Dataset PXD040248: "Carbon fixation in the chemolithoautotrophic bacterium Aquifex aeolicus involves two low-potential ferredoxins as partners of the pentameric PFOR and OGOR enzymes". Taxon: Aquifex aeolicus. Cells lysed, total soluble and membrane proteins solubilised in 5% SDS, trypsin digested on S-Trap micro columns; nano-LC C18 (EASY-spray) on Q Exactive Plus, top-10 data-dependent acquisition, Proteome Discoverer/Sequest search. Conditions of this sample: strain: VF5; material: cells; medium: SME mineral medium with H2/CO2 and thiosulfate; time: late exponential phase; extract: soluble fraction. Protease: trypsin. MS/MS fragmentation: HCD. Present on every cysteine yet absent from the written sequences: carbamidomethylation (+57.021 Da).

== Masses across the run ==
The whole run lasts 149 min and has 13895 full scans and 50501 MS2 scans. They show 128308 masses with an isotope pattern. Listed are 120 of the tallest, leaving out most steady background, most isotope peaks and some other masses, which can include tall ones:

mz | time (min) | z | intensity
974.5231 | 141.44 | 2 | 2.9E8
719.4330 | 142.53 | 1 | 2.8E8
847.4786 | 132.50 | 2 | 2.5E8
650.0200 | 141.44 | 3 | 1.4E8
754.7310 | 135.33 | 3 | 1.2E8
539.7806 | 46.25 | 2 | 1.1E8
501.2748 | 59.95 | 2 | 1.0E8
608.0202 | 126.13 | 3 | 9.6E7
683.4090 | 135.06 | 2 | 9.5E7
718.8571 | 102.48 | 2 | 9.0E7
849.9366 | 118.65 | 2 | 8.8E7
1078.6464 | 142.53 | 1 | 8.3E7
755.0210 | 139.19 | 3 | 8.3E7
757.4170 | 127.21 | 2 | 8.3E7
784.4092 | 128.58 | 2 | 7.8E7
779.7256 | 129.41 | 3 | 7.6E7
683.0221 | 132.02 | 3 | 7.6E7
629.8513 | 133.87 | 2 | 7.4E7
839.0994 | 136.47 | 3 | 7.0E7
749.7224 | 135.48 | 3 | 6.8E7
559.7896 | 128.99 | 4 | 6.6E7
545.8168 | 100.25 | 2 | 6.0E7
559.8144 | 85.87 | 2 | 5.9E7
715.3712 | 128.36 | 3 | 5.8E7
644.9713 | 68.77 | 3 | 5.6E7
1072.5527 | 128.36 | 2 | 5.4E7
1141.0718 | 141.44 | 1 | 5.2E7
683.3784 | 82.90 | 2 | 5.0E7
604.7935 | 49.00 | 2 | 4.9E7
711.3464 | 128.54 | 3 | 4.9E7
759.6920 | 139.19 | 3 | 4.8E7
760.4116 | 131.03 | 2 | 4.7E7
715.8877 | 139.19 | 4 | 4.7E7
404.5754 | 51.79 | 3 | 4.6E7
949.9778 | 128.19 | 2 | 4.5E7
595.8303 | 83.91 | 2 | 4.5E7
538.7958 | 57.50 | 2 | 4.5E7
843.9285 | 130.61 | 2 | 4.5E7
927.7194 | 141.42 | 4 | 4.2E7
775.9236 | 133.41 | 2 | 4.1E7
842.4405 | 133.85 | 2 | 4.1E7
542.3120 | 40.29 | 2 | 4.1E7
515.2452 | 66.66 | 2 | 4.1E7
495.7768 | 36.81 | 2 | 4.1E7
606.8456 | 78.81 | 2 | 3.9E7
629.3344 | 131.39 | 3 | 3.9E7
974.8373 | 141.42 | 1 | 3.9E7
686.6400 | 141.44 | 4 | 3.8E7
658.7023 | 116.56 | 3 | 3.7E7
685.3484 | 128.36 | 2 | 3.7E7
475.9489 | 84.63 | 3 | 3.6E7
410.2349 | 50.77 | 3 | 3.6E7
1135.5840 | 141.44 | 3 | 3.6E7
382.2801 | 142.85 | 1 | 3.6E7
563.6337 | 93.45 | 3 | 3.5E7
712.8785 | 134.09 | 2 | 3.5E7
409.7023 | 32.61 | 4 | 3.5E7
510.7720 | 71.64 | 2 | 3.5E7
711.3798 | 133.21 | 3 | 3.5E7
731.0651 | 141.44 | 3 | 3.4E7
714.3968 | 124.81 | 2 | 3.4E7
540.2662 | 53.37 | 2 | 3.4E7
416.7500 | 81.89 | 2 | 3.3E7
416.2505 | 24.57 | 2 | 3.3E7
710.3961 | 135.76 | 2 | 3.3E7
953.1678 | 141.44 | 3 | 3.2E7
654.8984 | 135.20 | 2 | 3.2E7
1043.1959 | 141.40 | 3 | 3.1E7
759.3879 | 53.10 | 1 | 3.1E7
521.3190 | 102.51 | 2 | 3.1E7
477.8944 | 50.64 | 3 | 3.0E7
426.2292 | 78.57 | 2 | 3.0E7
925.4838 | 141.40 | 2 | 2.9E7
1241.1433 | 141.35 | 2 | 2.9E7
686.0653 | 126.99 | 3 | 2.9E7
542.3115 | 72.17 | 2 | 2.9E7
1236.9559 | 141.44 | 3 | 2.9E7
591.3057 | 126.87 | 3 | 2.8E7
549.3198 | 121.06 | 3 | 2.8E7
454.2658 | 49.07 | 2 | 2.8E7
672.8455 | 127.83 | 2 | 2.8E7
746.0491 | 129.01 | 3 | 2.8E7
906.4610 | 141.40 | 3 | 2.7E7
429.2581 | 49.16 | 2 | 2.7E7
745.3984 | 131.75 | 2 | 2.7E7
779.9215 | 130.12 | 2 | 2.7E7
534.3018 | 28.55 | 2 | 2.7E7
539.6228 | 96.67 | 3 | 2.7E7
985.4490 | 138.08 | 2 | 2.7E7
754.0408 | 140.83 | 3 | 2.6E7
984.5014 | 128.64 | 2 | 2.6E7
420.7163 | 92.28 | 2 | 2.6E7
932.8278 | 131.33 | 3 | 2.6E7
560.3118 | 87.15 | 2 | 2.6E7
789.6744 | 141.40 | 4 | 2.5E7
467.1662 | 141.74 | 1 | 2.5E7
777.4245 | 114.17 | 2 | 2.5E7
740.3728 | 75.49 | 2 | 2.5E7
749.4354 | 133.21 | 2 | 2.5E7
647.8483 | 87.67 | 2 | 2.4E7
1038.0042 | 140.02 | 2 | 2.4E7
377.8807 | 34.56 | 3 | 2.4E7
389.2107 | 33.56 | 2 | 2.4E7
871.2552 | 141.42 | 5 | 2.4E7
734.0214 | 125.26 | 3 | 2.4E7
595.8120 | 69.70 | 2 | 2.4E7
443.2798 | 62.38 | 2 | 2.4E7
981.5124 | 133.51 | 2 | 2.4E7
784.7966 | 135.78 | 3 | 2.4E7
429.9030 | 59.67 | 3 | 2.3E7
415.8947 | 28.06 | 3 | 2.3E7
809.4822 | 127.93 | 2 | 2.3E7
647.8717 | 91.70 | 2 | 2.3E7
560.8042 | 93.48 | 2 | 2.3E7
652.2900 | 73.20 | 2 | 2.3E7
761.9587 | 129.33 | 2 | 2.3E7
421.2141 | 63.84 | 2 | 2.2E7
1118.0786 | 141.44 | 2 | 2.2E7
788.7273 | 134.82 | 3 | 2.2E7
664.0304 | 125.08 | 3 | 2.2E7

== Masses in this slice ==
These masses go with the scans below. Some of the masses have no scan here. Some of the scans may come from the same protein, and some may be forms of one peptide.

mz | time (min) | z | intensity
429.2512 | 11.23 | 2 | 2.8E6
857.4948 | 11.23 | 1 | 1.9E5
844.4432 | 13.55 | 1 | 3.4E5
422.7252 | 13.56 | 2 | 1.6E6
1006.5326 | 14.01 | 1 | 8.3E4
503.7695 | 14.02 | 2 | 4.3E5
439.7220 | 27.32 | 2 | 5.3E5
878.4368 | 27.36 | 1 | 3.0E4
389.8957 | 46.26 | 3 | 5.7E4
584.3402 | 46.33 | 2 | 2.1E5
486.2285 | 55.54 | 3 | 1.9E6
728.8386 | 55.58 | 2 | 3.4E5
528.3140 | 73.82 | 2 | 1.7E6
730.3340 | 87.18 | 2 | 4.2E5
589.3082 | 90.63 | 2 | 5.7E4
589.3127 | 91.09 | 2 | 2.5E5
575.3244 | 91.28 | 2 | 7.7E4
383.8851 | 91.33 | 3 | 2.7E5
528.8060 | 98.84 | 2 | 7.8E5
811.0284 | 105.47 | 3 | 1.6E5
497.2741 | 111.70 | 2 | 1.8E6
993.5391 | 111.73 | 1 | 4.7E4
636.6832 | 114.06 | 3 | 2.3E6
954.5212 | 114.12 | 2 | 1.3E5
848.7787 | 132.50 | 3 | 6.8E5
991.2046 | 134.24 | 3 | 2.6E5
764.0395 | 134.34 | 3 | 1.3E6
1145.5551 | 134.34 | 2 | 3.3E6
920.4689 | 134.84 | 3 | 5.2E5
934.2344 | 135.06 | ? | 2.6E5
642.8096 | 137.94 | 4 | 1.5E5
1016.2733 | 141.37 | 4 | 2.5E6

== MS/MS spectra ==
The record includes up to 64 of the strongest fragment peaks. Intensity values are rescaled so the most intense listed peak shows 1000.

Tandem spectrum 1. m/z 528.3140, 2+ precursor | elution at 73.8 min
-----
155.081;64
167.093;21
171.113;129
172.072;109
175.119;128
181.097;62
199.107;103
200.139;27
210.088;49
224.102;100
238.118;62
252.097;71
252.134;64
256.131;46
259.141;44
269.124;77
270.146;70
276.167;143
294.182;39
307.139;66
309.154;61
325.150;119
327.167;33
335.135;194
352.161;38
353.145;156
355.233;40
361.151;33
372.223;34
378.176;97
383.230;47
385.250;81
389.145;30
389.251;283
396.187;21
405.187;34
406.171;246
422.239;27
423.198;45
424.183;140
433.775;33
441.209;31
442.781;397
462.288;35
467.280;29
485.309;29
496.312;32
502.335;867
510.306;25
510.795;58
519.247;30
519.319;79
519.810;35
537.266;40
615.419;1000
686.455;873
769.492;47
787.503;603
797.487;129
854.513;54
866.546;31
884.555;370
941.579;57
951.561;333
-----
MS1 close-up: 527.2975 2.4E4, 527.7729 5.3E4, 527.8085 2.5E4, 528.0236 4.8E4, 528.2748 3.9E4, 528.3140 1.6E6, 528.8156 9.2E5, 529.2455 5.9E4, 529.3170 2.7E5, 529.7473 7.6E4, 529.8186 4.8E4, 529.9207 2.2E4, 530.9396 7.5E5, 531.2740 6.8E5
Suggested sequence: NGPTAIILTR
Assignment confidence: 99%
Close rivals: -
From: Transketolase (tkt, O67642)
Ions assigned:
| m/z | ion |
|---|---|
| 175.119 | y1 +R |
| 276.167 | y2 +T |
| 389.251 | y3 +L |
| 502.335 | y4 +I |
| 615.419 | y5 +I |
| 686.455 | y6 +A |
| 787.503 | y7 +T |
| 884.555 | y8 +P |
| 442.781 | y8^2+ |
| 941.579 | y9 +G |
| 172.072 | b2 +NG |
| 269.124 | b3 +P |
| 441.209 | b5 +TA |
| 259.141 | y2-17 |
| 372.223 | y3-17 |
| 485.309 | y4-17 |
| 769.492 | y7-18 |
| 385.250 | y7-18^2+ |
| 866.546 | y8-18 |
| 433.775 | y8-18^2+ |
| 462.288 | y9-18^2+ |
| 252.097 | b3-17 |
| 352.161 | b4-18 |
| 353.145 | b4-17 |
| 423.198 | b5-18 |
| 424.183 | b5-17 |
| 537.266 | b6-17 |
| 155.081 | internal GP |
| 171.113 | internal PT-28 |
| 181.097 | internal PT-18 |
| 199.107 | internal PT |
| 238.118 | internal GPT-18 |
| 252.134 | internal PTA-18 |
| 256.131 | internal GPT |
| 270.146 | internal PTA |
| 327.167 | internal GPTA |
| 383.230 | internal PTAI |
| 496.312 | internal PTAII |

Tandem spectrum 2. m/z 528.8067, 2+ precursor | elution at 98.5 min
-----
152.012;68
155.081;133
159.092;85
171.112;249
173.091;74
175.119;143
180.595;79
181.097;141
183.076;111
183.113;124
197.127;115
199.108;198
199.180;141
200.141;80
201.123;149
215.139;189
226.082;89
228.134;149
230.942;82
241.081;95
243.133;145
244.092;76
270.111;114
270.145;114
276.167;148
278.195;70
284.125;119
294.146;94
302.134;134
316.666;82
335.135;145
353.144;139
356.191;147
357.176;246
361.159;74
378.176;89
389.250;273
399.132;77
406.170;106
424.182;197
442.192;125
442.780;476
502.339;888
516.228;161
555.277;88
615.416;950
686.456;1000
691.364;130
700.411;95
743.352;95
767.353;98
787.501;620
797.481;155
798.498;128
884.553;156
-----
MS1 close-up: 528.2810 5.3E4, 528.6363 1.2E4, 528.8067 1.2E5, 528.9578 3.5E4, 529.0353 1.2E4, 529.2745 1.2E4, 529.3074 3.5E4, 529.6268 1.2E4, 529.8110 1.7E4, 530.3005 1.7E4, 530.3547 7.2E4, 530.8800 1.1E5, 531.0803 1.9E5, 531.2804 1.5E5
Against scan 1, this peptide measures about 0.99 Da heavier. The peaks in common include scan 1's y2, y3, y4, y5, y6, y7, y8 and y8^2+. Moved by the same mass: scan 1's b3 to 270.111, b5 to 442.192.
Suggested sequence: N[Deamidated]GPTAIILTR
Assignment confidence: 98%
Close rivals: -
From: Transketolase (tkt, O67642)
Ions assigned:
| m/z | ion |
|---|---|
| 175.119 | y1 +R |
| 276.167 | y2 +T |
| 389.250 | y3 +L |
| 502.339 | y4 +I |
| 615.416 | y5 +I |
| 686.456 | y6 +A |
| 787.501 | y7 +T |
| 884.553 | y8 +P |
| 442.780 | y8^2+ |
| 270.111 | b3 +N[Deamidated]GP |
| 442.192 | b5 +TA |
| 555.277 | b6 +I |
| 353.144 | b4-18 |
| 424.182 | b5-18 |
| 155.081 | internal GP |
| 171.112 | internal PT-28 |
| 173.091 | internal TA |
| 181.097 | internal PT-18 |
| 197.127 | internal LT-18 |
| 199.108 | internal PT |
| 215.139 | internal LT |
| 270.145 | internal PTA |

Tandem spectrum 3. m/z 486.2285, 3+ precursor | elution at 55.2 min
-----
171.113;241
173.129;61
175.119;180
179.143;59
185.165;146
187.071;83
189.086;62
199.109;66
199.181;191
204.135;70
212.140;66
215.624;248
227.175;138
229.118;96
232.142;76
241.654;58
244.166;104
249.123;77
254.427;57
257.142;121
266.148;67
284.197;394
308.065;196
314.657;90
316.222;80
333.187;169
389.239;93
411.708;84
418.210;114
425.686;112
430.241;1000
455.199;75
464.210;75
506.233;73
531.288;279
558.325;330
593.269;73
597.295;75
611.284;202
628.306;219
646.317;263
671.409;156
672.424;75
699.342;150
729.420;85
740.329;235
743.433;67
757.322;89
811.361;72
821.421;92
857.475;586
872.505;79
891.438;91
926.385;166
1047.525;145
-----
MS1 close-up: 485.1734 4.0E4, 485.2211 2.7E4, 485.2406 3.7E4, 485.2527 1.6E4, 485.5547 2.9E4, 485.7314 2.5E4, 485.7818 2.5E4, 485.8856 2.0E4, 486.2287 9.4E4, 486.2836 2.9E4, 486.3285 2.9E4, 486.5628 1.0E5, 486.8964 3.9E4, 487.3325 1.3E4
Suggested sequence: KYGDFEADTPTGR
Assignment confidence: 99%
Close rivals: -
From: Transketolase (tkt, O67642)
Ions assigned:
| m/z | ion |
|---|---|
| 175.119 | y1 +R |
| 232.142 | y2 +G |
| 333.187 | y3 +T |
| 430.241 | y4 +P |
| 215.624 | y4^2+ |
| 531.288 | y5 +T |
| 266.148 | y5^2+ |
| 646.317 | y6 +D |
| 464.210 | b4 |
| 611.284 | b5 +F |
| 740.329 | b6 +E |
| 811.361 | b7 +A |
| 926.385 | b8 +D |
| 257.142 | y5-18^2+ |
| 628.306 | y6-18 |
| 314.657 | y6-18^2+ |
| 699.342 | y7-18 |
| 593.269 | b5-18 |
| 171.113 | internal TP-28 |
| 187.071 | internal AD |
| 199.109 | internal TP |

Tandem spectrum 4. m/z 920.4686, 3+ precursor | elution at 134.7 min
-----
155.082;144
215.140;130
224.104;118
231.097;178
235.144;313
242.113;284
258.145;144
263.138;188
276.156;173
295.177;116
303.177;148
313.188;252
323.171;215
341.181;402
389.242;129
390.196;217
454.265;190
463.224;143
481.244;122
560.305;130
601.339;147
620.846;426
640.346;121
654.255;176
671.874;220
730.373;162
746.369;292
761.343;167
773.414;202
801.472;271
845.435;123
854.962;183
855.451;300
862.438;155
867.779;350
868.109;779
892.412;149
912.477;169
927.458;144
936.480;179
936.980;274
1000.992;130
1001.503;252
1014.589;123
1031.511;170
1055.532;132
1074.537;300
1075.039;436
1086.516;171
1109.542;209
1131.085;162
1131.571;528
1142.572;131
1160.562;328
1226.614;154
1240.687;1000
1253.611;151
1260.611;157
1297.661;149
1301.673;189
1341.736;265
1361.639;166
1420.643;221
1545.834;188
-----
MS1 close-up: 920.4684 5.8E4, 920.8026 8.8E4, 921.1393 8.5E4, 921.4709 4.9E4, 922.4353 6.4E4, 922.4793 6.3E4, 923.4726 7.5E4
Suggested sequence: SAPGSVLFEYYGFTPENVANKVIEK
Assignment confidence: 99%
Close rivals: -
From: Transketolase (tkt, O67642)
Ions assigned:
| m/z | ion |
|---|---|
| 276.156 | y2 +EK |
| 389.242 | y3 +I |
| 801.472 | y7 |
| 1014.589 | y9 +NV |
| 1240.687 | y11 +PE |
| 620.846 | y11^2+ |
| 1341.736 | y12 +T |
| 1545.834 | y14 +GF |
| 773.414 | y14^2+ |
| 854.962 | y15^2+ +Y |
| 936.480 | y16^2+ +Y |
| 1000.992 | y17^2+ +E |
| 1074.537 | y18^2+ +F |
| 1131.085 | y19^2+ +L |
| 867.779 | y23^3+ |
| 258.145 | y2-18 |
| 927.458 | y16-18^2+ |
| 481.244 | b6-18 |
| 224.104 | internal PGS-18 |
| 242.113 | internal PGS |
| 341.181 | internal PGSV |
| 454.265 | internal PGSVL |
| 868.109 | y23^3+ 13C |
| 936.980 | y16^2+ 13C |
| 1075.039 | y18^2+ 13C |

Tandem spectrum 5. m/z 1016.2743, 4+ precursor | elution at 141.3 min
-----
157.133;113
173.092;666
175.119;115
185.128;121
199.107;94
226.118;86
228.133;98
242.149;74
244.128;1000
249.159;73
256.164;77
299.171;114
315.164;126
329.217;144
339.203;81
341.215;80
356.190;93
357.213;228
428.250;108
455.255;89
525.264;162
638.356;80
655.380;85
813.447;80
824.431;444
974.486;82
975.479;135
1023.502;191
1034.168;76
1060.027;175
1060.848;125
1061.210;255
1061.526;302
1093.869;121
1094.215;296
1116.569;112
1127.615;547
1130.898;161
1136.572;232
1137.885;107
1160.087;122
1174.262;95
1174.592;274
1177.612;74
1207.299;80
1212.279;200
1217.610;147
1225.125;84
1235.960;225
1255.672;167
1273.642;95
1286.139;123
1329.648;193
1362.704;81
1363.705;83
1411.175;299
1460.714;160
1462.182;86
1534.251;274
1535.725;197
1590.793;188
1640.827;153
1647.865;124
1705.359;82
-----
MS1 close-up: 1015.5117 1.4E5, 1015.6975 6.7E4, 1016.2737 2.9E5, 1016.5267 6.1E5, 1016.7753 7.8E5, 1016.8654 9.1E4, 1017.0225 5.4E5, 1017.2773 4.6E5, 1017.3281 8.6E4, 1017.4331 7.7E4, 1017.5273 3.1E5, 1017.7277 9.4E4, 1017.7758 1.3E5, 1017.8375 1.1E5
Suggested sequence: TAALANLQVIFVYSHDSIGLGEDGPTHQPVEQLWSLR
Assignment confidence: 99%
Close rivals: -
From: Transketolase (tkt, O67642)
Ions assigned:
| m/z | ion |
|---|---|
| 175.119 | y1 +R |
| 1127.615 | y9 |
| 1255.672 | y10 +Q |
| 1647.865 | y14 |
| 824.431 | y14^2+ |
| 1060.027 | y19^2+ |
| 1116.569 | y20^2+ +I |
| 1160.087 | y21^2+ +S |
| 1217.610 | y22^2+ +D |
| 1286.139 | y23^2+ +H |
| 1329.648 | y24^2+ +S |
| 1411.175 | y25^2+ +Y |
| 1460.714 | y26^2+ +V |
| 1534.251 | y27^2+ +F |
| 1590.793 | y28^2+ +I |
| 1060.848 | y28^3+ |
| 1093.869 | y29^3+ +V |
| 1136.572 | y30^3+ +Q |
| 1174.262 | y31^3+ +L |
| 1212.279 | y32^3+ +N |
| 1235.960 | y33^3+ +A |
| 1273.642 | y34^3+ +L |
| 173.092 | b2 +TA |
| 244.128 | b3 +A |
| 357.213 | b4 +L |
| 428.250 | b5 +A |
| 655.380 | b7 +NL |
| 226.118 | b3-18 |
| 339.203 | b4-18 |
| 525.264 | b6-17 |
| 638.356 | b7-17 |
| 329.217 | a4 |
| 157.133 | internal AL-28 |
| 185.128 | internal AL |
| 199.107 | internal PT |
| 228.133 | internal NL |
| 242.149 | internal LQ |
| 256.164 | internal AAL |
| 299.171 | internal LAN |
| 341.215 | internal LQV |
| 356.190 | internal NLQ |
| 1174.592 | y31^3+ 13C |

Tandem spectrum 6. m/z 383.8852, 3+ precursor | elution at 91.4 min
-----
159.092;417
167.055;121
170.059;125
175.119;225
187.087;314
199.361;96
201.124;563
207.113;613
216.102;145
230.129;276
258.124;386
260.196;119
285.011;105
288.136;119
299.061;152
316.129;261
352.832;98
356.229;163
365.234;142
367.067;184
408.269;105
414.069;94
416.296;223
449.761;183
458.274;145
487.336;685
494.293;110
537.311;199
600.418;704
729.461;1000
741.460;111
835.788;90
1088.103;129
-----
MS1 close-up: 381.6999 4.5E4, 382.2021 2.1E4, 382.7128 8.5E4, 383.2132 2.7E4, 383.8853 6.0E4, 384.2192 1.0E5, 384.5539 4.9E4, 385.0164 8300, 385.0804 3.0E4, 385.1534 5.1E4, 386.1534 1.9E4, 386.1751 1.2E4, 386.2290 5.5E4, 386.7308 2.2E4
Suggested sequence: YAWEIALKR
Assignment confidence: 99%
Close rivals: -
From: Transketolase (tkt, O67642)
Ions assigned:
| m/z | ion |
|---|---|
| 175.119 | y1 +R |
| 416.296 | y3 +LK |
| 487.336 | y4 +A |
| 600.418 | y5 +I |
| 729.461 | y6 +E |
| 365.234 | y6^2+ |
| 458.274 | y7^2+ +W |
| 356.229 | y6-18^2+ |
| 449.761 | y7-17^2+ |
| 207.113 | a2 |
| 230.129 | internal AW-28 |
| 258.124 | internal AW |
| 288.136 | internal WE-28 |
| 316.129 | internal WE |
| 159.092 | imm W |

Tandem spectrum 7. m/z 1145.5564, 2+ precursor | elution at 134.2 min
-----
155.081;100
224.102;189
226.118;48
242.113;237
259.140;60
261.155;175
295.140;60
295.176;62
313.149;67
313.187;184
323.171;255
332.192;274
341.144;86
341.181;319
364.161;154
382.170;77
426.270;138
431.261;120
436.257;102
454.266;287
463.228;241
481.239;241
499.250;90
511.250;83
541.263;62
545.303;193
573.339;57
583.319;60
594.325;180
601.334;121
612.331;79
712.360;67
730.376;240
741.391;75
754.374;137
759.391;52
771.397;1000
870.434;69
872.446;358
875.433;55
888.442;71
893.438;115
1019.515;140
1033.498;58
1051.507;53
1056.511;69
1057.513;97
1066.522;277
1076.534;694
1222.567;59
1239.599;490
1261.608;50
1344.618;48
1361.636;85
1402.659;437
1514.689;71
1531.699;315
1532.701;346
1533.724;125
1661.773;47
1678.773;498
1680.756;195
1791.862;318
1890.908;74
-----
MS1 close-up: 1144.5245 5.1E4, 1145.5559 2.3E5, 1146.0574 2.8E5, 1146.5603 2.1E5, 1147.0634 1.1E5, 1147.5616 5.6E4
Compared with scan 4, the neutral mass is about 469.29 Da lighter. Shifted by that mass: that scan's y7 to 332.192 (y3 here), y9 to 545.303 (y5 here), y11 to 771.397 (y7 here), y12 to 872.446 (y8 here), y14 to 1076.534 (y10 here).
Suggested sequence: SAPGSVLFEYYGFTPENVANK
Assignment confidence: 99%
Close rivals: -
From: Transketolase (tkt, O67642)
Ions assigned:
| m/z | ion |
|---|---|
| 261.155 | y2 +NK |
| 332.192 | y3 +A |
| 431.261 | y4 +V |
| 545.303 | y5 +N |
| 771.397 | y7 +PE |
| 872.446 | y8 +T |
| 1019.515 | y9 +F |
| 1076.534 | y10 +G |
| 1239.599 | y11 +Y |
| 1402.659 | y12 +Y |
| 1531.699 | y13 +E |
| 1678.773 | y14 +F |
| 1791.862 | y15 +L |
| 1890.908 | y16 +V |
| 1066.522 | y19^2+ +PGS |
| 313.149 | b4 |
| 499.250 | b6 +SV |
| 612.331 | b7 +L |
| 888.442 | b9 +FE |
| 1051.507 | b10 +Y |
| 754.374 | y7-17 |
| 1222.567 | y11-17 |
| 1514.689 | y13-17 |
| 1057.513 | y19-18^2+ |
| 295.140 | b4-18 |
| 382.170 | b5-18 |
| 481.239 | b6-18 |
| 594.325 | b7-18 |
| 741.391 | b8-18 |
| 870.434 | b9-18 |
| 1033.498 | b10-18 |
| 155.081 | internal PG |
| 224.102 | internal PGS-18 |
| 226.118 | internal APG |
| 242.113 | internal PGS |
| 341.144 | internal PEN |
| 341.181 | internal PGSV |
| 454.266 | internal PGSVL |
| 511.250 | internal PENVA |
| 601.334 | internal PGSVLF |
| 1532.701 | y13 13C |

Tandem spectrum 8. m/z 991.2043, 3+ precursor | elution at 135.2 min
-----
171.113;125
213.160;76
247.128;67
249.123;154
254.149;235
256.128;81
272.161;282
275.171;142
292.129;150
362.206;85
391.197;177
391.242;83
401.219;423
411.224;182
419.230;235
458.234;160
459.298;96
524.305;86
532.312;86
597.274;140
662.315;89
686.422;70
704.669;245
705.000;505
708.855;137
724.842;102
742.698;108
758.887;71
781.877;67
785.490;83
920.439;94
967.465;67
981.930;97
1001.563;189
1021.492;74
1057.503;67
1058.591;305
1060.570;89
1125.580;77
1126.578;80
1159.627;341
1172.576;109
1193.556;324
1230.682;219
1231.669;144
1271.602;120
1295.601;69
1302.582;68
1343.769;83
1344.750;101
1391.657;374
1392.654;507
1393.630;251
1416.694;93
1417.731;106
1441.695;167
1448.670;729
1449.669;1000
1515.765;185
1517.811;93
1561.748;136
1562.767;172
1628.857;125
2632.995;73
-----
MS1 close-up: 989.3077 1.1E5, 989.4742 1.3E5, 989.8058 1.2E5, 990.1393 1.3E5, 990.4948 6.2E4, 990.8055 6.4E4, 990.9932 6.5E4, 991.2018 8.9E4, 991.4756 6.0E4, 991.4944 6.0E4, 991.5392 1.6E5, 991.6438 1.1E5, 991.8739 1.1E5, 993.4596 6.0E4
Suggested sequence: GAYVIADTEGKPDVVIIATGSEVQVALGAK
Assignment confidence: 90%
Close rivals: -
From: Transketolase (tkt, O67642)
Ions assigned:
| m/z | ion |
|---|---|
| 275.171 | y3 +GAK |
| 459.298 | y5 +AL |
| 686.422 | y7 +QV |
| 785.490 | y8 +V |
| 1001.563 | y10 +SE |
| 1058.591 | y11 +G |
| 1159.627 | y12 +T |
| 1230.682 | y13 +A |
| 1343.769 | y14 +I |
| 292.129 | b3 +GAY |
| 391.197 | b4 +V |
| 920.439 | b9 |
| 1416.694 | b14 |
| 708.855 | b14^2+ |
| 1515.765 | b15 +V |
| 1628.857 | b16 +I |
| 411.224 | internal PDVV |
| 524.305 | internal PDVVI |

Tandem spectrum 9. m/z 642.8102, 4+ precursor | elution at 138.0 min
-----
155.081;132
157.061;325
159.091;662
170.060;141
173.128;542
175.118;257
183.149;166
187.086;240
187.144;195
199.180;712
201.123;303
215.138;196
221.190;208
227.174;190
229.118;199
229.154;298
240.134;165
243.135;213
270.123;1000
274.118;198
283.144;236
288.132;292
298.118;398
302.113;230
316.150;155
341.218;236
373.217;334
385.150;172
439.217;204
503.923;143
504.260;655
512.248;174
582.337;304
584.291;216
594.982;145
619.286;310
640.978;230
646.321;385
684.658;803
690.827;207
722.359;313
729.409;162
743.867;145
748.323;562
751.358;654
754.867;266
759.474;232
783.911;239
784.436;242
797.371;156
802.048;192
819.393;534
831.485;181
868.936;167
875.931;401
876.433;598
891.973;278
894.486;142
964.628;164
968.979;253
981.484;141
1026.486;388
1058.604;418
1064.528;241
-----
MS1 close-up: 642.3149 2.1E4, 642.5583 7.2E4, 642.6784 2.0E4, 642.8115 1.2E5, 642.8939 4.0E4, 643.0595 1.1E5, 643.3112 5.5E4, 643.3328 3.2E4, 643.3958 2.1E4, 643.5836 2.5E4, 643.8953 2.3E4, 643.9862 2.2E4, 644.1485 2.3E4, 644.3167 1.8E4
Suggested sequence: EWSLDWLEKVEEFKEDMPTR isolated at M+1
Assignment confidence: 99%
Close rivals: -
From: Transketolase (tkt, O67642)
Ions assigned:
| m/z | ion |
|---|---|
| 175.118 | y1 +R |
| 373.217 | y3 +PT |
| 504.260 | y4 +M |
| 619.286 | y5 +D |
| 748.323 | y6 +E |
| 876.433 | y7 +K |
| 512.248 | y8^2+ +F |
| 690.827 | y11^2+ +VEE |
| 754.867 | y12^2+ +K |
| 819.393 | y13^2+ +E |
| 875.931 | y14^2+ +L |
| 584.291 | y14^3+ |
| 968.979 | y15^2+ +W |
| 646.321 | y15^3+ |
| 1026.486 | y16^2+ +D |
| 684.658 | y16^3+ |
| 722.359 | y17^3+ +L |
| 751.358 | y18^3+ +S |
| 298.118 | b2-18 |
| 385.150 | b3-18 |
| 288.132 | a2 |
| 173.128 | internal SL-28 |
| 201.123 | internal SL |
| 215.138 | internal LE-28 |
| 229.118 | internal LD |
| 243.135 | internal LE |
| 274.118 | internal WS |
| 302.113 | internal DW |
| 316.150 | internal SLD |
| 159.091 | imm W |

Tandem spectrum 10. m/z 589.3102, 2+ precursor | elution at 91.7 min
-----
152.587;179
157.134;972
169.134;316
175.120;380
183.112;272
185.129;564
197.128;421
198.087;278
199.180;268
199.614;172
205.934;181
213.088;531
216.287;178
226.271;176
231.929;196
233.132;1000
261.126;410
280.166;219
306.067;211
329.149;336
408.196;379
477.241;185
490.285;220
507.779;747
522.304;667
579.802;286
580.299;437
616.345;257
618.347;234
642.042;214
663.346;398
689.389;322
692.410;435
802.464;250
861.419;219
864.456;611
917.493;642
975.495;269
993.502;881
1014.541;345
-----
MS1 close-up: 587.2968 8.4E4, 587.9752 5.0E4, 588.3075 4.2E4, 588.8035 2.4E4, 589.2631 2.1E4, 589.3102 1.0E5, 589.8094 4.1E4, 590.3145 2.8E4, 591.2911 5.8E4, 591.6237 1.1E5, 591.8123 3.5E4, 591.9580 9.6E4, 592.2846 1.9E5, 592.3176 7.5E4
Suggested sequence: YPDLAQTLEK
Assignment confidence: 99%
Close rivals: -
From: Transketolase (tkt, O67642)
Ions assigned:
| m/z | ion |
|---|---|
| 490.285 | y4 |
| 618.347 | y5 +Q |
| 689.389 | y6 +A |
| 802.464 | y7 +L |
| 917.493 | y8 +D |
| 1014.541 | y9 +P |
| 507.779 | y9^2+ |
| 261.126 | b2 +YP |
| 233.132 | a2 |
| 580.299 | prec-18^2+ |

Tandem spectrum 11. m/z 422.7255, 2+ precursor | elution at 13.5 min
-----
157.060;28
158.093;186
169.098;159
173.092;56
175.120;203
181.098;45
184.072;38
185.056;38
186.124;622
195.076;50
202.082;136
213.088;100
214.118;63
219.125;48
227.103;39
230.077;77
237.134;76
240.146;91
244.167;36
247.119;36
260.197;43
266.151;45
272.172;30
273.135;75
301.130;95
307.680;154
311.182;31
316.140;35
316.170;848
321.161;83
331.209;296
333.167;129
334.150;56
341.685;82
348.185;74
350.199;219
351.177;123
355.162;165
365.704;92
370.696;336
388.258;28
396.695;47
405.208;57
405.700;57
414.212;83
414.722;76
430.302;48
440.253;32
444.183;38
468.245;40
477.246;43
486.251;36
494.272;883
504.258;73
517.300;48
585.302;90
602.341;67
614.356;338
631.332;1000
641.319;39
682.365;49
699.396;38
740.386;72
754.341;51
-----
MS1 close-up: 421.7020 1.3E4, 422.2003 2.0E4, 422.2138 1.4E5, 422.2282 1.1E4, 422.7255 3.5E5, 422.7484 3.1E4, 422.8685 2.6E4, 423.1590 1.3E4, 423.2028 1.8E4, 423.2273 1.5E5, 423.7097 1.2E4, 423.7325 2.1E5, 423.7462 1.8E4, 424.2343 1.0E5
Suggested sequence: NVHYGVR
Assignment confidence: 99%
Close rivals: -
From: Transketolase (tkt, O67642)
Ions assigned:
| m/z | ion |
|---|---|
| 175.120 | y1 +R |
| 331.209 | y3 +GV |
| 494.272 | y4 +Y |
| 631.332 | y5 +H |
| 316.170 | y5^2+ |
| 365.704 | y6^2+ +V |
| 214.118 | b2 +NV |
| 351.177 | b3 +H |
| 158.093 | y1-17 |
| 477.246 | y4-17 |
| 333.167 | b3-18 |
| 334.150 | b3-17 |
| 186.124 | a2 |
| 414.212 | prec-17^2+ |
| 237.134 | internal VH |
| 273.135 | internal HY-28 |
| 301.130 | internal HY |

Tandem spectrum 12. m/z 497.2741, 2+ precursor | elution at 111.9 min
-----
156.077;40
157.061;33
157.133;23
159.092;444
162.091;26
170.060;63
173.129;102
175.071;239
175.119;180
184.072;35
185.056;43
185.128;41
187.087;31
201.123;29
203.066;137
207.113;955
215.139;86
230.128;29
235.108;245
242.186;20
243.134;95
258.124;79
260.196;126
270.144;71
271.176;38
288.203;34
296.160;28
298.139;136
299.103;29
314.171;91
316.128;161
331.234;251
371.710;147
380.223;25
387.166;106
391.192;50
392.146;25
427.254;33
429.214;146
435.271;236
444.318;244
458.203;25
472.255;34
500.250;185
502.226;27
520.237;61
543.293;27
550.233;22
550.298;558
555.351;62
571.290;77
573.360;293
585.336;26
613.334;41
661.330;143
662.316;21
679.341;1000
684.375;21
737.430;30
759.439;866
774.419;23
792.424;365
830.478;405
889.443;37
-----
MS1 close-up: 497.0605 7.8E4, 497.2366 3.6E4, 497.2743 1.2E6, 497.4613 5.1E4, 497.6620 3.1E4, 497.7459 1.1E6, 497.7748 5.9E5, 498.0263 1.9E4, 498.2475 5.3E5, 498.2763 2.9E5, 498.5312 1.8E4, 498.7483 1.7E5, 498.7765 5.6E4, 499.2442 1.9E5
Against scan 6, the neutral mass is about 156.10 Da lighter. Shifted by that mass, divided by the ion's charge: scan 6's y3 to 260.196 (y2 here), y4 to 331.234 (y3 here), y5 to 444.318 (y4 here), y6 to 573.360 (y5 here), y7^2+ to 380.223 (y6^2+ here).
Suggested sequence: YAWEIALK
Assignment confidence: 99%
Close rivals: -
From: Transketolase (tkt, O67642)
Ions assigned:
| m/z | ion |
|---|---|
| 260.196 | y2 +LK |
| 331.234 | y3 +A |
| 444.318 | y4 +I |
| 573.360 | y5 +E |
| 759.439 | y6 +W |
| 380.223 | y6^2+ |
| 830.478 | y7 +A |
| 235.108 | b2 +YA |
| 550.233 | b4 +WE |
| 242.186 | y2-18 |
| 555.351 | y5-18 |
| 371.710 | y6-17^2+ |
| 207.113 | a2 |
| 157.133 | internal IA-28 |
| 185.128 | internal IA |
| 215.139 | internal EI-28 |
| 230.128 | internal AW-28 |
| 243.134 | internal EI |
| 258.124 | internal AW |
| 296.160 | internal EIA-18 |
| 314.171 | internal EIA |
| 316.128 | internal WE |
| 387.166 | internal AWE |
| 427.254 | internal EIAL |
| 429.214 | internal WEI |
| 500.250 | internal AWEI |
| 159.092 | imm W |
Likely interfering peptide: DSLEDFIR, 2+, precursor 497.75. Ions: y1 175.119, b2 203.066, y2 288.203, y3 435.271, y4 550.298, y5 679.341, y6 792.424

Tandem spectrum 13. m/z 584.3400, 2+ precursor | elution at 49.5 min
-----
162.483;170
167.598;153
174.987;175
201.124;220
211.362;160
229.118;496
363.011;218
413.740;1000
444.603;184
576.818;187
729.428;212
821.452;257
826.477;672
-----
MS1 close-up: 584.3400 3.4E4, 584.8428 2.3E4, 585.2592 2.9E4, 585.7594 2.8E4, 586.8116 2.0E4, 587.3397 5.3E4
Suggested sequence: EVLPPEVTKR
Assignment confidence: 90%
Close rivals: -
From: Transketolase (tkt, O67642)
Ions assigned:
| m/z | ion |
|---|---|
| 729.428 | y6 |
| 826.477 | y7 +P |
| 413.740 | y7^2+ |
| 229.118 | b2 +EV |
| 201.124 | a2 |

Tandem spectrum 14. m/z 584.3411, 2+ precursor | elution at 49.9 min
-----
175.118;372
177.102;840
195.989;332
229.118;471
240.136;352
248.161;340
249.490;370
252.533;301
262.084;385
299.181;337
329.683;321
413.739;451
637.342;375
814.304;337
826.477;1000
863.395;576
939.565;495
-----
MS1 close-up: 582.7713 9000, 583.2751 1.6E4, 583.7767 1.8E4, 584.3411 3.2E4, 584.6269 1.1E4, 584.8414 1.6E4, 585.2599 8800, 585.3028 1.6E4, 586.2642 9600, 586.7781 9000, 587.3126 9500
Same precursor as scan 13 and at about the same time. The peaks in common include that scan's b2, y7 and y7^2+.
Suggested sequence: EVLPPEVTKR
Assignment confidence: 90%
Close rivals: -
From: Transketolase (tkt, O67642)
Ions assigned:
| m/z | ion |
|---|---|
| 175.118 | y1 +R |
| 826.477 | y7 |
| 413.739 | y7^2+ |
| 939.565 | y8 +L |
| 229.118 | b2 +EV |

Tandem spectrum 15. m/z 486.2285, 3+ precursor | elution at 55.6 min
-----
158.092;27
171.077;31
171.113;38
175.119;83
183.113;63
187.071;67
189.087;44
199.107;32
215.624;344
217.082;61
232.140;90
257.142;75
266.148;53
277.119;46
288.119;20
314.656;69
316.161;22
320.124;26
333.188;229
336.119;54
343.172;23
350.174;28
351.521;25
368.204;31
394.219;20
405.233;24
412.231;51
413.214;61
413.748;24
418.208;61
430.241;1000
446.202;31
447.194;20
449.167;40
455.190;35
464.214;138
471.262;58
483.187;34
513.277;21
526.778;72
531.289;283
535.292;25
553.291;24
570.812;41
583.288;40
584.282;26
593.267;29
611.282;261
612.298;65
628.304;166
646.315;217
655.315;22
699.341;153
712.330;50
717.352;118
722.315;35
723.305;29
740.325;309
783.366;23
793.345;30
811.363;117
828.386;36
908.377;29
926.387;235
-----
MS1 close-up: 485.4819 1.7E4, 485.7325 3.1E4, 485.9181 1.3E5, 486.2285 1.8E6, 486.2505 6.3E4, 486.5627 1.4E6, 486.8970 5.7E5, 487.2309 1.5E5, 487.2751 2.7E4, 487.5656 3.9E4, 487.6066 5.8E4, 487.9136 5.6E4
Same precursor as scan 3 and at about the same time. Shared peaks include that scan's y1, y2, y3, y4, y4^2+, y5, y5^2+ and y6.
Suggested sequence: KYGDFEADTPTGR
Assignment confidence: 99%
Close rivals: -
From: Transketolase (tkt, O67642)
Ions assigned:
| m/z | ion |
|---|---|
| 175.119 | y1 +R |
| 232.140 | y2 +G |
| 333.188 | y3 +T |
| 430.241 | y4 +P |
| 215.624 | y4^2+ |
| 531.289 | y5 +T |
| 266.148 | y5^2+ |
| 646.315 | y6 +D |
| 717.352 | y7 +A |
| 464.214 | b4 |
| 611.282 | b5 +F |
| 740.325 | b6 +E |
| 811.363 | b7 +A |
| 926.387 | b8 +D |
| 158.092 | y1-17 |
| 316.161 | y3-17 |
| 412.231 | y4-18 |
| 413.214 | y4-17 |
| 513.277 | y5-18 |
| 257.142 | y5-18^2+ |
| 628.304 | y6-18 |
| 314.656 | y6-18^2+ |
| 699.341 | y7-18 |
| 350.174 | y7-18^2+ |
| 828.386 | y8-18 |
| 446.202 | b4-18 |
| 593.267 | b5-18 |
| 722.315 | b6-18 |
| 793.345 | b7-18 |
| 908.377 | b8-18 |
| 583.288 | a5 |
| 712.330 | a6 |
| 783.366 | a7 |
| 171.113 | internal TP-28 |
| 187.071 | internal AD |
| 189.087 | internal DT-28 |
| 199.107 | internal TP |
| 217.082 | internal DT |
| 277.119 | internal FE |
| 288.119 | internal ADT |
| 320.124 | internal GDF |
| 336.119 | internal YGD |
| 449.167 | internal GDFE |
| 483.187 | internal YGDF |

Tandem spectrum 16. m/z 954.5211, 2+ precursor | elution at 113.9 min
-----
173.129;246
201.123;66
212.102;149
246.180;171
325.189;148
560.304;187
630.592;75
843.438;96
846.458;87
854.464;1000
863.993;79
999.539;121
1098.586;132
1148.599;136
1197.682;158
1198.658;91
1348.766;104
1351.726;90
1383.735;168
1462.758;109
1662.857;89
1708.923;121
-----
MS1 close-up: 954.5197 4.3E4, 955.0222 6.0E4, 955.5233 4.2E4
Suggested sequence: SIPNLWVVRPADANEVK
Assignment confidence: 90%
Close rivals: -
From: Transketolase (tkt, O67642)
Ions assigned:
| m/z | ion |
|---|---|
| 246.180 | y2 +VK |
| 560.304 | y5 +ANE |
| 1098.586 | y10 |
| 1383.735 | y12 +WV |
| 854.464 | y15^2+ +PNL |
| 201.123 | b2 +SI |
| 1662.857 | b15 |
| 173.129 | a2 |
| 212.102 | internal PN |
| 325.189 | internal IPN |

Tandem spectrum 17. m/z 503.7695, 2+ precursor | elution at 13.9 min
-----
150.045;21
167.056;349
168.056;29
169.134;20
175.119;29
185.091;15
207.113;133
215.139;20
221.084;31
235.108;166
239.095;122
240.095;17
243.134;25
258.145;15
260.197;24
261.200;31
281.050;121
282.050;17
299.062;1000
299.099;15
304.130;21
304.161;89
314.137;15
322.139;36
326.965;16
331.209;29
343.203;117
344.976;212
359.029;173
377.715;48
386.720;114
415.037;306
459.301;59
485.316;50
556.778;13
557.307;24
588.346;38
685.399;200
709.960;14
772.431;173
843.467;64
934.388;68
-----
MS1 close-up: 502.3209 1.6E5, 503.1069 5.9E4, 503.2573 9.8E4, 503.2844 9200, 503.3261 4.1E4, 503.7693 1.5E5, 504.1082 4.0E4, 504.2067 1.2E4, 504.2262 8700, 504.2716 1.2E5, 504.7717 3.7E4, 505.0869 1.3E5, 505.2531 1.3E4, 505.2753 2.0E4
Suggested sequence: YASPEGVRK
Assignment confidence: 99%
Close rivals: -
From: Transketolase (tkt, O67642)
Ions assigned:
| m/z | ion |
|---|---|
| 459.301 | y4 |
| 588.346 | y5 +E |
| 685.399 | y6 +P |
| 343.203 | y6^2+ |
| 772.431 | y7 +S |
| 386.720 | y7^2+ |
| 843.467 | y8 +A |
| 235.108 | b2 +YA |
| 322.139 | b3 +S |
| 377.715 | y7-18^2+ |
| 304.130 | b3-18 |
| 207.113 | a2 |

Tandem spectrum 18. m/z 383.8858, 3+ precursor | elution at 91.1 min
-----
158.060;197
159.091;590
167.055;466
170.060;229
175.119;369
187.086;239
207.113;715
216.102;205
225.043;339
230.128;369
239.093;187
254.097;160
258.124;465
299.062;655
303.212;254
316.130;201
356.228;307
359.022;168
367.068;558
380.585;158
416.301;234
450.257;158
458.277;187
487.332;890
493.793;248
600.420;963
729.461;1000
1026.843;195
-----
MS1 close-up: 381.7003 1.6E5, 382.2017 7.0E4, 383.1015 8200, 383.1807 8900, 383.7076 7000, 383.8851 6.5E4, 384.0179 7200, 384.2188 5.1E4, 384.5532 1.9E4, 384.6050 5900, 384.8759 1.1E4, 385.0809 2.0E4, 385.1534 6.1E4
The same precursor as scan 6 and at about the same time. Recurring here: that scan's y1, y3, y4, y5, y6 and y7^2+.
Suggested sequence: YAWEIALKR
Assignment confidence: 99%
Close rivals: -
From: Transketolase (tkt, O67642)
Ions assigned:
| m/z | ion |
|---|---|
| 175.119 | y1 +R |
| 303.212 | y2 +K |
| 416.301 | y3 +L |
| 487.332 | y4 +A |
| 600.420 | y5 +I |
| 729.461 | y6 +E |
| 458.277 | y7^2+ +W |
| 493.793 | y8^2+ +A |
| 356.228 | y6-18^2+ |
| 207.113 | a2 |
| 230.128 | internal AW-28 |
| 258.124 | internal AW |
| 316.130 | internal WE |
| 159.091 | imm W |

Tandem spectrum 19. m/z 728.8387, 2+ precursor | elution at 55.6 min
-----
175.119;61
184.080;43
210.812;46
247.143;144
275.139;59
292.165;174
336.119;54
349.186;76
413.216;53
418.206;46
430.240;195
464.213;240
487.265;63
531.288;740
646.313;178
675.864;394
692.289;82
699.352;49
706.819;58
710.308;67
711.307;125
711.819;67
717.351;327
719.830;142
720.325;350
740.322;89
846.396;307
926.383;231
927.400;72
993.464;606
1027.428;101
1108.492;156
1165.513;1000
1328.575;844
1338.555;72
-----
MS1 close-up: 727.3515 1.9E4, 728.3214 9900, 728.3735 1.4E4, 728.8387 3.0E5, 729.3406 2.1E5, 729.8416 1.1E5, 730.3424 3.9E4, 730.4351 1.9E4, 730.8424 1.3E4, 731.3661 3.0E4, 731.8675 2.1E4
The same neutral mass as scan 3, at another charge and at about the same time. Recurring here: that scan's b4, b6, b8, y1, y4, y5 and y6.
Suggested sequence: KYGDFEADTPTGR
Assignment confidence: 99%
Close rivals: -
From: Transketolase (tkt, O67642)
Ions assigned:
| m/z | ion |
|---|---|
| 175.119 | y1 +R |
| 430.240 | y4 +PTG |
| 531.288 | y5 +T |
| 646.313 | y6 +D |
| 717.351 | y7 +A |
| 846.396 | y8 +E |
| 993.464 | y9 +F |
| 1108.492 | y10 +D |
| 1165.513 | y11 +G |
| 1328.575 | y12 +Y |
| 292.165 | b2 +KY |
| 349.186 | b3 +G |
| 464.213 | b4 +D |
| 740.322 | b6 +FE |
| 926.383 | b8 +AD |
| 1027.428 | b9 +T |
| 413.216 | y4-17 |
| 275.139 | b2-17 |
| 719.830 | prec-18^2+ |
| 720.325 | prec-17^2+ |
| 336.119 | internal YGD |

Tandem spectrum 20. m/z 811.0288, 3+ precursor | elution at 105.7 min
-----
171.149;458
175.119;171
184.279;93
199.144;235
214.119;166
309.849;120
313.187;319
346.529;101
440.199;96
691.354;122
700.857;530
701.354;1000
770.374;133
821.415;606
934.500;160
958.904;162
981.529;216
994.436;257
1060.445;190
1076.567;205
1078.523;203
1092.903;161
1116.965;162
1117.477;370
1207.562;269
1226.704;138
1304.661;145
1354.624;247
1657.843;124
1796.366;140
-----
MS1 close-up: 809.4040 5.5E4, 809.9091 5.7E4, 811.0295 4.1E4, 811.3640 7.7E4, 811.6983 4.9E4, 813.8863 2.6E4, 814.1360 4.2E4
Suggested sequence: VVNMACCELFEEQPEEYKR
Assignment confidence: 99%
Close rivals: -
From: Transketolase (tkt, O67642)
Ions assigned:
| m/z | ion |
|---|---|
| 175.119 | y1 +R |
| 821.415 | y6 |
| 1078.523 | y8 +EQ |
| 1207.562 | y9 +E |
| 1354.624 | y10 +F |
| 958.904 | y14^2+ |
| 994.436 | y15^2+ +A |
| 1116.965 | y17^2+ +NM |
| 199.144 | b2 +VV |
| 313.187 | b3 +N |
| 171.149 | a2 |
| 214.119 | internal VN |
| 1117.477 | y17^2+ 13C |

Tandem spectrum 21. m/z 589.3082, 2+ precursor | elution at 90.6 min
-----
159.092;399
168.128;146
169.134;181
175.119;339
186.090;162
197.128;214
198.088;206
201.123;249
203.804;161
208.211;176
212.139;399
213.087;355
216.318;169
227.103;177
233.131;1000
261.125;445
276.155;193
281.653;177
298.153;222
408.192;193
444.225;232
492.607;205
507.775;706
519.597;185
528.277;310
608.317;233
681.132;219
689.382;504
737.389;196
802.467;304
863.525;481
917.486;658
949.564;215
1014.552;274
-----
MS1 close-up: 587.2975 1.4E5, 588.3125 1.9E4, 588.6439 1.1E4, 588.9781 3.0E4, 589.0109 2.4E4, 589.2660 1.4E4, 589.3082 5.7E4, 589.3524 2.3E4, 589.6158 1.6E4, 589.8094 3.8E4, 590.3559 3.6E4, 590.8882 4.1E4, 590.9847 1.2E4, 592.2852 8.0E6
The same precursor as scan 10. Recurring here: that scan's b2, y6, y7, y8, y9 and y9^2+.
Suggested sequence: YPDLAQTLEK
Assignment confidence: 99%
Close rivals: -
From: Transketolase (tkt, O67642)
Ions assigned:
| m/z | ion |
|---|---|
| 276.155 | y2 +EK |
| 689.382 | y6 |
| 802.467 | y7 +L |
| 917.486 | y8 +D |
| 1014.552 | y9 +P |
| 507.775 | y9^2+ |
| 261.125 | b2 +YP |
| 233.131 | a2 |

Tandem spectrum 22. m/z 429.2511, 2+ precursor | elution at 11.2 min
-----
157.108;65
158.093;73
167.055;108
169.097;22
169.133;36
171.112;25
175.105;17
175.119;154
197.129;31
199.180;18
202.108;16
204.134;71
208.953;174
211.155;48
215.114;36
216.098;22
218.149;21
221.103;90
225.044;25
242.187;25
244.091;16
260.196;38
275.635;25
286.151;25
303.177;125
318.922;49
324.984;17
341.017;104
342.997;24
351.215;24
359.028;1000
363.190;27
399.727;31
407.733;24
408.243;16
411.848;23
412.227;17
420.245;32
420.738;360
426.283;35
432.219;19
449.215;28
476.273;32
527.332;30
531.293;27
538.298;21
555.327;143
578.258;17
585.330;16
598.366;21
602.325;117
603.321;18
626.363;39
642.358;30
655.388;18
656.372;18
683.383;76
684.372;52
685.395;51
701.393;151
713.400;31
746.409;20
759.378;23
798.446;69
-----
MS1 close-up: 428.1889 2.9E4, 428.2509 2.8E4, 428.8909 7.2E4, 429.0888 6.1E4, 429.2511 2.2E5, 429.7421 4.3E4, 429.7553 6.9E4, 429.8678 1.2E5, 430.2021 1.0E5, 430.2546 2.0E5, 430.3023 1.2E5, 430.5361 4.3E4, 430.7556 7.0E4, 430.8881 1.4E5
Suggested sequence: RVAVEAGR
Assignment confidence: 99%
Close rivals: -
From: Transketolase (tkt, O67642)
Ions assigned:
| m/z | ion |
|---|---|
| 175.119 | y1 +R |
| 303.177 | y3 +AG |
| 432.219 | y4 +E |
| 531.293 | y5 +V |
| 602.325 | y6 +A |
| 701.393 | y7 +V |
| 426.283 | b4 |
| 555.327 | b5 +E |
| 626.363 | b6 +A |
| 683.383 | b7 +G |
| 157.108 | y1-18 |
| 158.093 | y1-17 |
| 215.114 | y2-17 |
| 286.151 | y3-17 |
| 684.372 | y7-17 |
| 538.298 | b5-17 |
| 527.332 | a5 |
| 598.366 | a6 |
| 655.388 | a7 |
| 420.245 | prec-18^2+ |
| 420.738 | prec-17^2+ |

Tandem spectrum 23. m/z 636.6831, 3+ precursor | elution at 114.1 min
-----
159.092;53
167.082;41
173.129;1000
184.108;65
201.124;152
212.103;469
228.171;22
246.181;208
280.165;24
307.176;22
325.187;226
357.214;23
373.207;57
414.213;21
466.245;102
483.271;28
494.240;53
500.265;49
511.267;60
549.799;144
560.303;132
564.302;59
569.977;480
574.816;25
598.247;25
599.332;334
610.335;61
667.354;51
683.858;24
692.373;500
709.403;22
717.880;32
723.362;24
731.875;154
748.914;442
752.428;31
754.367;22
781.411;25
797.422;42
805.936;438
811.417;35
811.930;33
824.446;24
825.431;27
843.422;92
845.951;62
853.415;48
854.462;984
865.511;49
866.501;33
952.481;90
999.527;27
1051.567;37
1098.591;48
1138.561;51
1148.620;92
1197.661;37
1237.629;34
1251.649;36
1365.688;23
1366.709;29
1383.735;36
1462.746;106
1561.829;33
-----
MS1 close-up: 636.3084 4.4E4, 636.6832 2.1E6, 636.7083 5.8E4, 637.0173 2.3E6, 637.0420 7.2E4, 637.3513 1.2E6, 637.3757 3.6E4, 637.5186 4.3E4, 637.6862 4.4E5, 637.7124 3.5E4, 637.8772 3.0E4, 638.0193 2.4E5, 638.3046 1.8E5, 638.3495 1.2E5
Same neutral mass as scan 16, in a different charge state and at about the same time. The peaks in common include scan 16's b2, y2, y5, y10, y12 and y15^2+.
Suggested sequence: SIPNLWVVRPADANEVK
Assignment confidence: 99%
Close rivals: -
From: Transketolase (tkt, O67642)
Ions assigned:
| m/z | ion |
|---|---|
| 246.181 | y2 +VK |
| 560.303 | y5 +ANE |
| 843.422 | y8 +PAD |
| 999.527 | y9 +R |
| 500.265 | y9^2+ |
| 1098.591 | y10 +V |
| 549.799 | y10^2+ |
| 1197.661 | y11 +V |
| 599.332 | y11^2+ |
| 1383.735 | y12 +W |
| 692.373 | y12^2+ |
| 748.914 | y13^2+ +L |
| 805.936 | y14^2+ +N |
| 854.462 | y15^2+ +P |
| 569.977 | y15^3+ |
| 201.124 | b2 +SI |
| 228.171 | y2-18 |
| 357.214 | y3-18 |
| 1366.709 | y12-17 |
| 683.858 | y12-17^2+ |
| 797.422 | y14-17^2+ |
| 845.951 | y15-17^2+ |
| 280.165 | b3-18 |
| 173.129 | a2 |
| 184.108 | internal PN-28 |
| 212.103 | internal PN |
| 325.187 | internal IPN |
| 414.213 | internal NLW |
| 511.267 | internal PNLW |
| 598.247 | internal PADANE |
| 610.335 | internal PNLWV |
| 709.403 | internal PNLWVV |
| 159.092 | imm W |

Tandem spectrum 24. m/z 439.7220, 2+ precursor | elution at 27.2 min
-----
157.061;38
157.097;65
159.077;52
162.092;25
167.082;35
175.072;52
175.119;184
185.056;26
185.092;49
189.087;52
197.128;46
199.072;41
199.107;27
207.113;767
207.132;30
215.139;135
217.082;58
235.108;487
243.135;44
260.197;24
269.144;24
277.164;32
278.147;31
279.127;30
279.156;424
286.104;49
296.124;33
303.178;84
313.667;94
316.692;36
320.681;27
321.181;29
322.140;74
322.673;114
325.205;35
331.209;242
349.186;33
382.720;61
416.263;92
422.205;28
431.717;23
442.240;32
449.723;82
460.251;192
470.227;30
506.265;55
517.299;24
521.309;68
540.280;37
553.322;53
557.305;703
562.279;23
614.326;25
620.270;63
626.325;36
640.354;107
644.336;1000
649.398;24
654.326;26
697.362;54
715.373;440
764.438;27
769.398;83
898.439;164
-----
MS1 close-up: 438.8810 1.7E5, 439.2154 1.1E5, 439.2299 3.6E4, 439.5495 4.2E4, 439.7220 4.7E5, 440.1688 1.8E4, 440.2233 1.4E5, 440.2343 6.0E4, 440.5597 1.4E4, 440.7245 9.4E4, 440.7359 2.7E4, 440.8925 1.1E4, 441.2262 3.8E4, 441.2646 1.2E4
Against scan 17, the neutral mass is about 128.10 Da lighter. Recurring here: that scan's b2 and b3. Moved by the same mass, divided by the ion's charge: scan 17's y4 to 331.209 (y3 here), y5 to 460.251 (y4 here), y6 to 557.305 (y5 here), y6^2+ to 279.156 (y5^2+ here), y7 to 644.336 (y6 here).
Suggested sequence: YASPEGVR
Assignment confidence: 99%
Close rivals: -
From: Transketolase (tkt, O67642)
Ions assigned:
| m/z | ion |
|---|---|
| 175.119 | y1 +R |
| 331.209 | y3 +GV |
| 460.251 | y4 +E |
| 557.305 | y5 +P |
| 279.156 | y5^2+ |
| 644.336 | y6 +S |
| 322.673 | y6^2+ |
| 715.373 | y7 +A |
| 235.108 | b2 +YA |
| 322.140 | b3 +S |
| 442.240 | y4-18 |
| 540.280 | y5-17 |
| 626.325 | y6-18 |
| 313.667 | y6-18^2+ |
| 697.362 | y7-18 |
| 349.186 | y7-18^2+ |
| 207.113 | a2 |
| 157.097 | internal GV |
| 159.077 | internal AS |
| 167.082 | internal SP-18 |
| 185.092 | internal SP |

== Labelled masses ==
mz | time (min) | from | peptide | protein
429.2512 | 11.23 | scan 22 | RVAVEAGR | tkt
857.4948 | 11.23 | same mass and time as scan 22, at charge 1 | RVAVEAGR | tkt
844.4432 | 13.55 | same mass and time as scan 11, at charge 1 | NVHYGVR | tkt
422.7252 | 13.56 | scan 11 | NVHYGVR | tkt
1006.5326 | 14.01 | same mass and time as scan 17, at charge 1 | YASPEGVRK | tkt
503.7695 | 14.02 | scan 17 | YASPEGVRK | tkt
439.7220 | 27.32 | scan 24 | YASPEGVR | tkt
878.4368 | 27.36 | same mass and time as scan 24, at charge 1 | YASPEGVR | tkt
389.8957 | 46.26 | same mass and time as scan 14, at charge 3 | EVLPPEVTKR | tkt
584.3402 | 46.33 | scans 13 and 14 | EVLPPEVTKR | tkt
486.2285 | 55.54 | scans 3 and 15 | KYGDFEADTPTGR | tkt
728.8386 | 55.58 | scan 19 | KYGDFEADTPTGR | tkt
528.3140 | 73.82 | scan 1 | NGPTAIILTR | tkt
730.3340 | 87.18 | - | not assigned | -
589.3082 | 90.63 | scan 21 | YPDLAQTLEK | tkt
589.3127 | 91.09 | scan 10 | YPDLAQTLEK | tkt
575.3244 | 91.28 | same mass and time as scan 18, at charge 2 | YAWEIALKR | tkt
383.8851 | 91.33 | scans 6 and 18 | YAWEIALKR | tkt
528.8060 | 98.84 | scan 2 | N[Deamidated]GPTAIILTR | tkt
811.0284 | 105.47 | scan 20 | VVNMACCELFEEQPEEYKR | tkt
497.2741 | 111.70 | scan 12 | YAWEIALK | tkt
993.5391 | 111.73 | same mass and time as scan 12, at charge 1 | YAWEIALK | tkt
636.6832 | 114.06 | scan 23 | SIPNLWVVRPADANEVK | tkt
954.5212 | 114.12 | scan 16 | SIPNLWVVRPADANEVK | tkt
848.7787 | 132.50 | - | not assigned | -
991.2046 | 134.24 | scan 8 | GAYVIADTEGKPDVVIIATGSEVQVALGAK | tkt
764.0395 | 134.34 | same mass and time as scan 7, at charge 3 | SAPGSVLFEYYGFTPENVANK | tkt
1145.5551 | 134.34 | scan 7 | SAPGSVLFEYYGFTPENVANK | tkt
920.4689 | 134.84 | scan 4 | SAPGSVLFEYYGFTPENVANKVIEK | tkt
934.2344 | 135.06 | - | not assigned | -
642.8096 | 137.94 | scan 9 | EWSLDWLEKVEEFKEDMPTR isolated at M+1 | tkt
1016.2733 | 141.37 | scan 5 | TAALANLQVIFVYSHDSIGLGEDGPTHQPVEQLWSLR | tkt

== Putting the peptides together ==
- Scans 1, 2, 3, 4, 5, 6, 7, 8, 9, 10, 11, 12, 13, 14, 15, 16, 17, 18, 19, 20, 21, 22, 23 and 24: 17 peptides of Transketolase (tkt, O67642). These scans cover residues 347-356, 361-380, 414-433, 470-532, 534-543, 554-592, 604-639 and 662-686 of its 689 residues.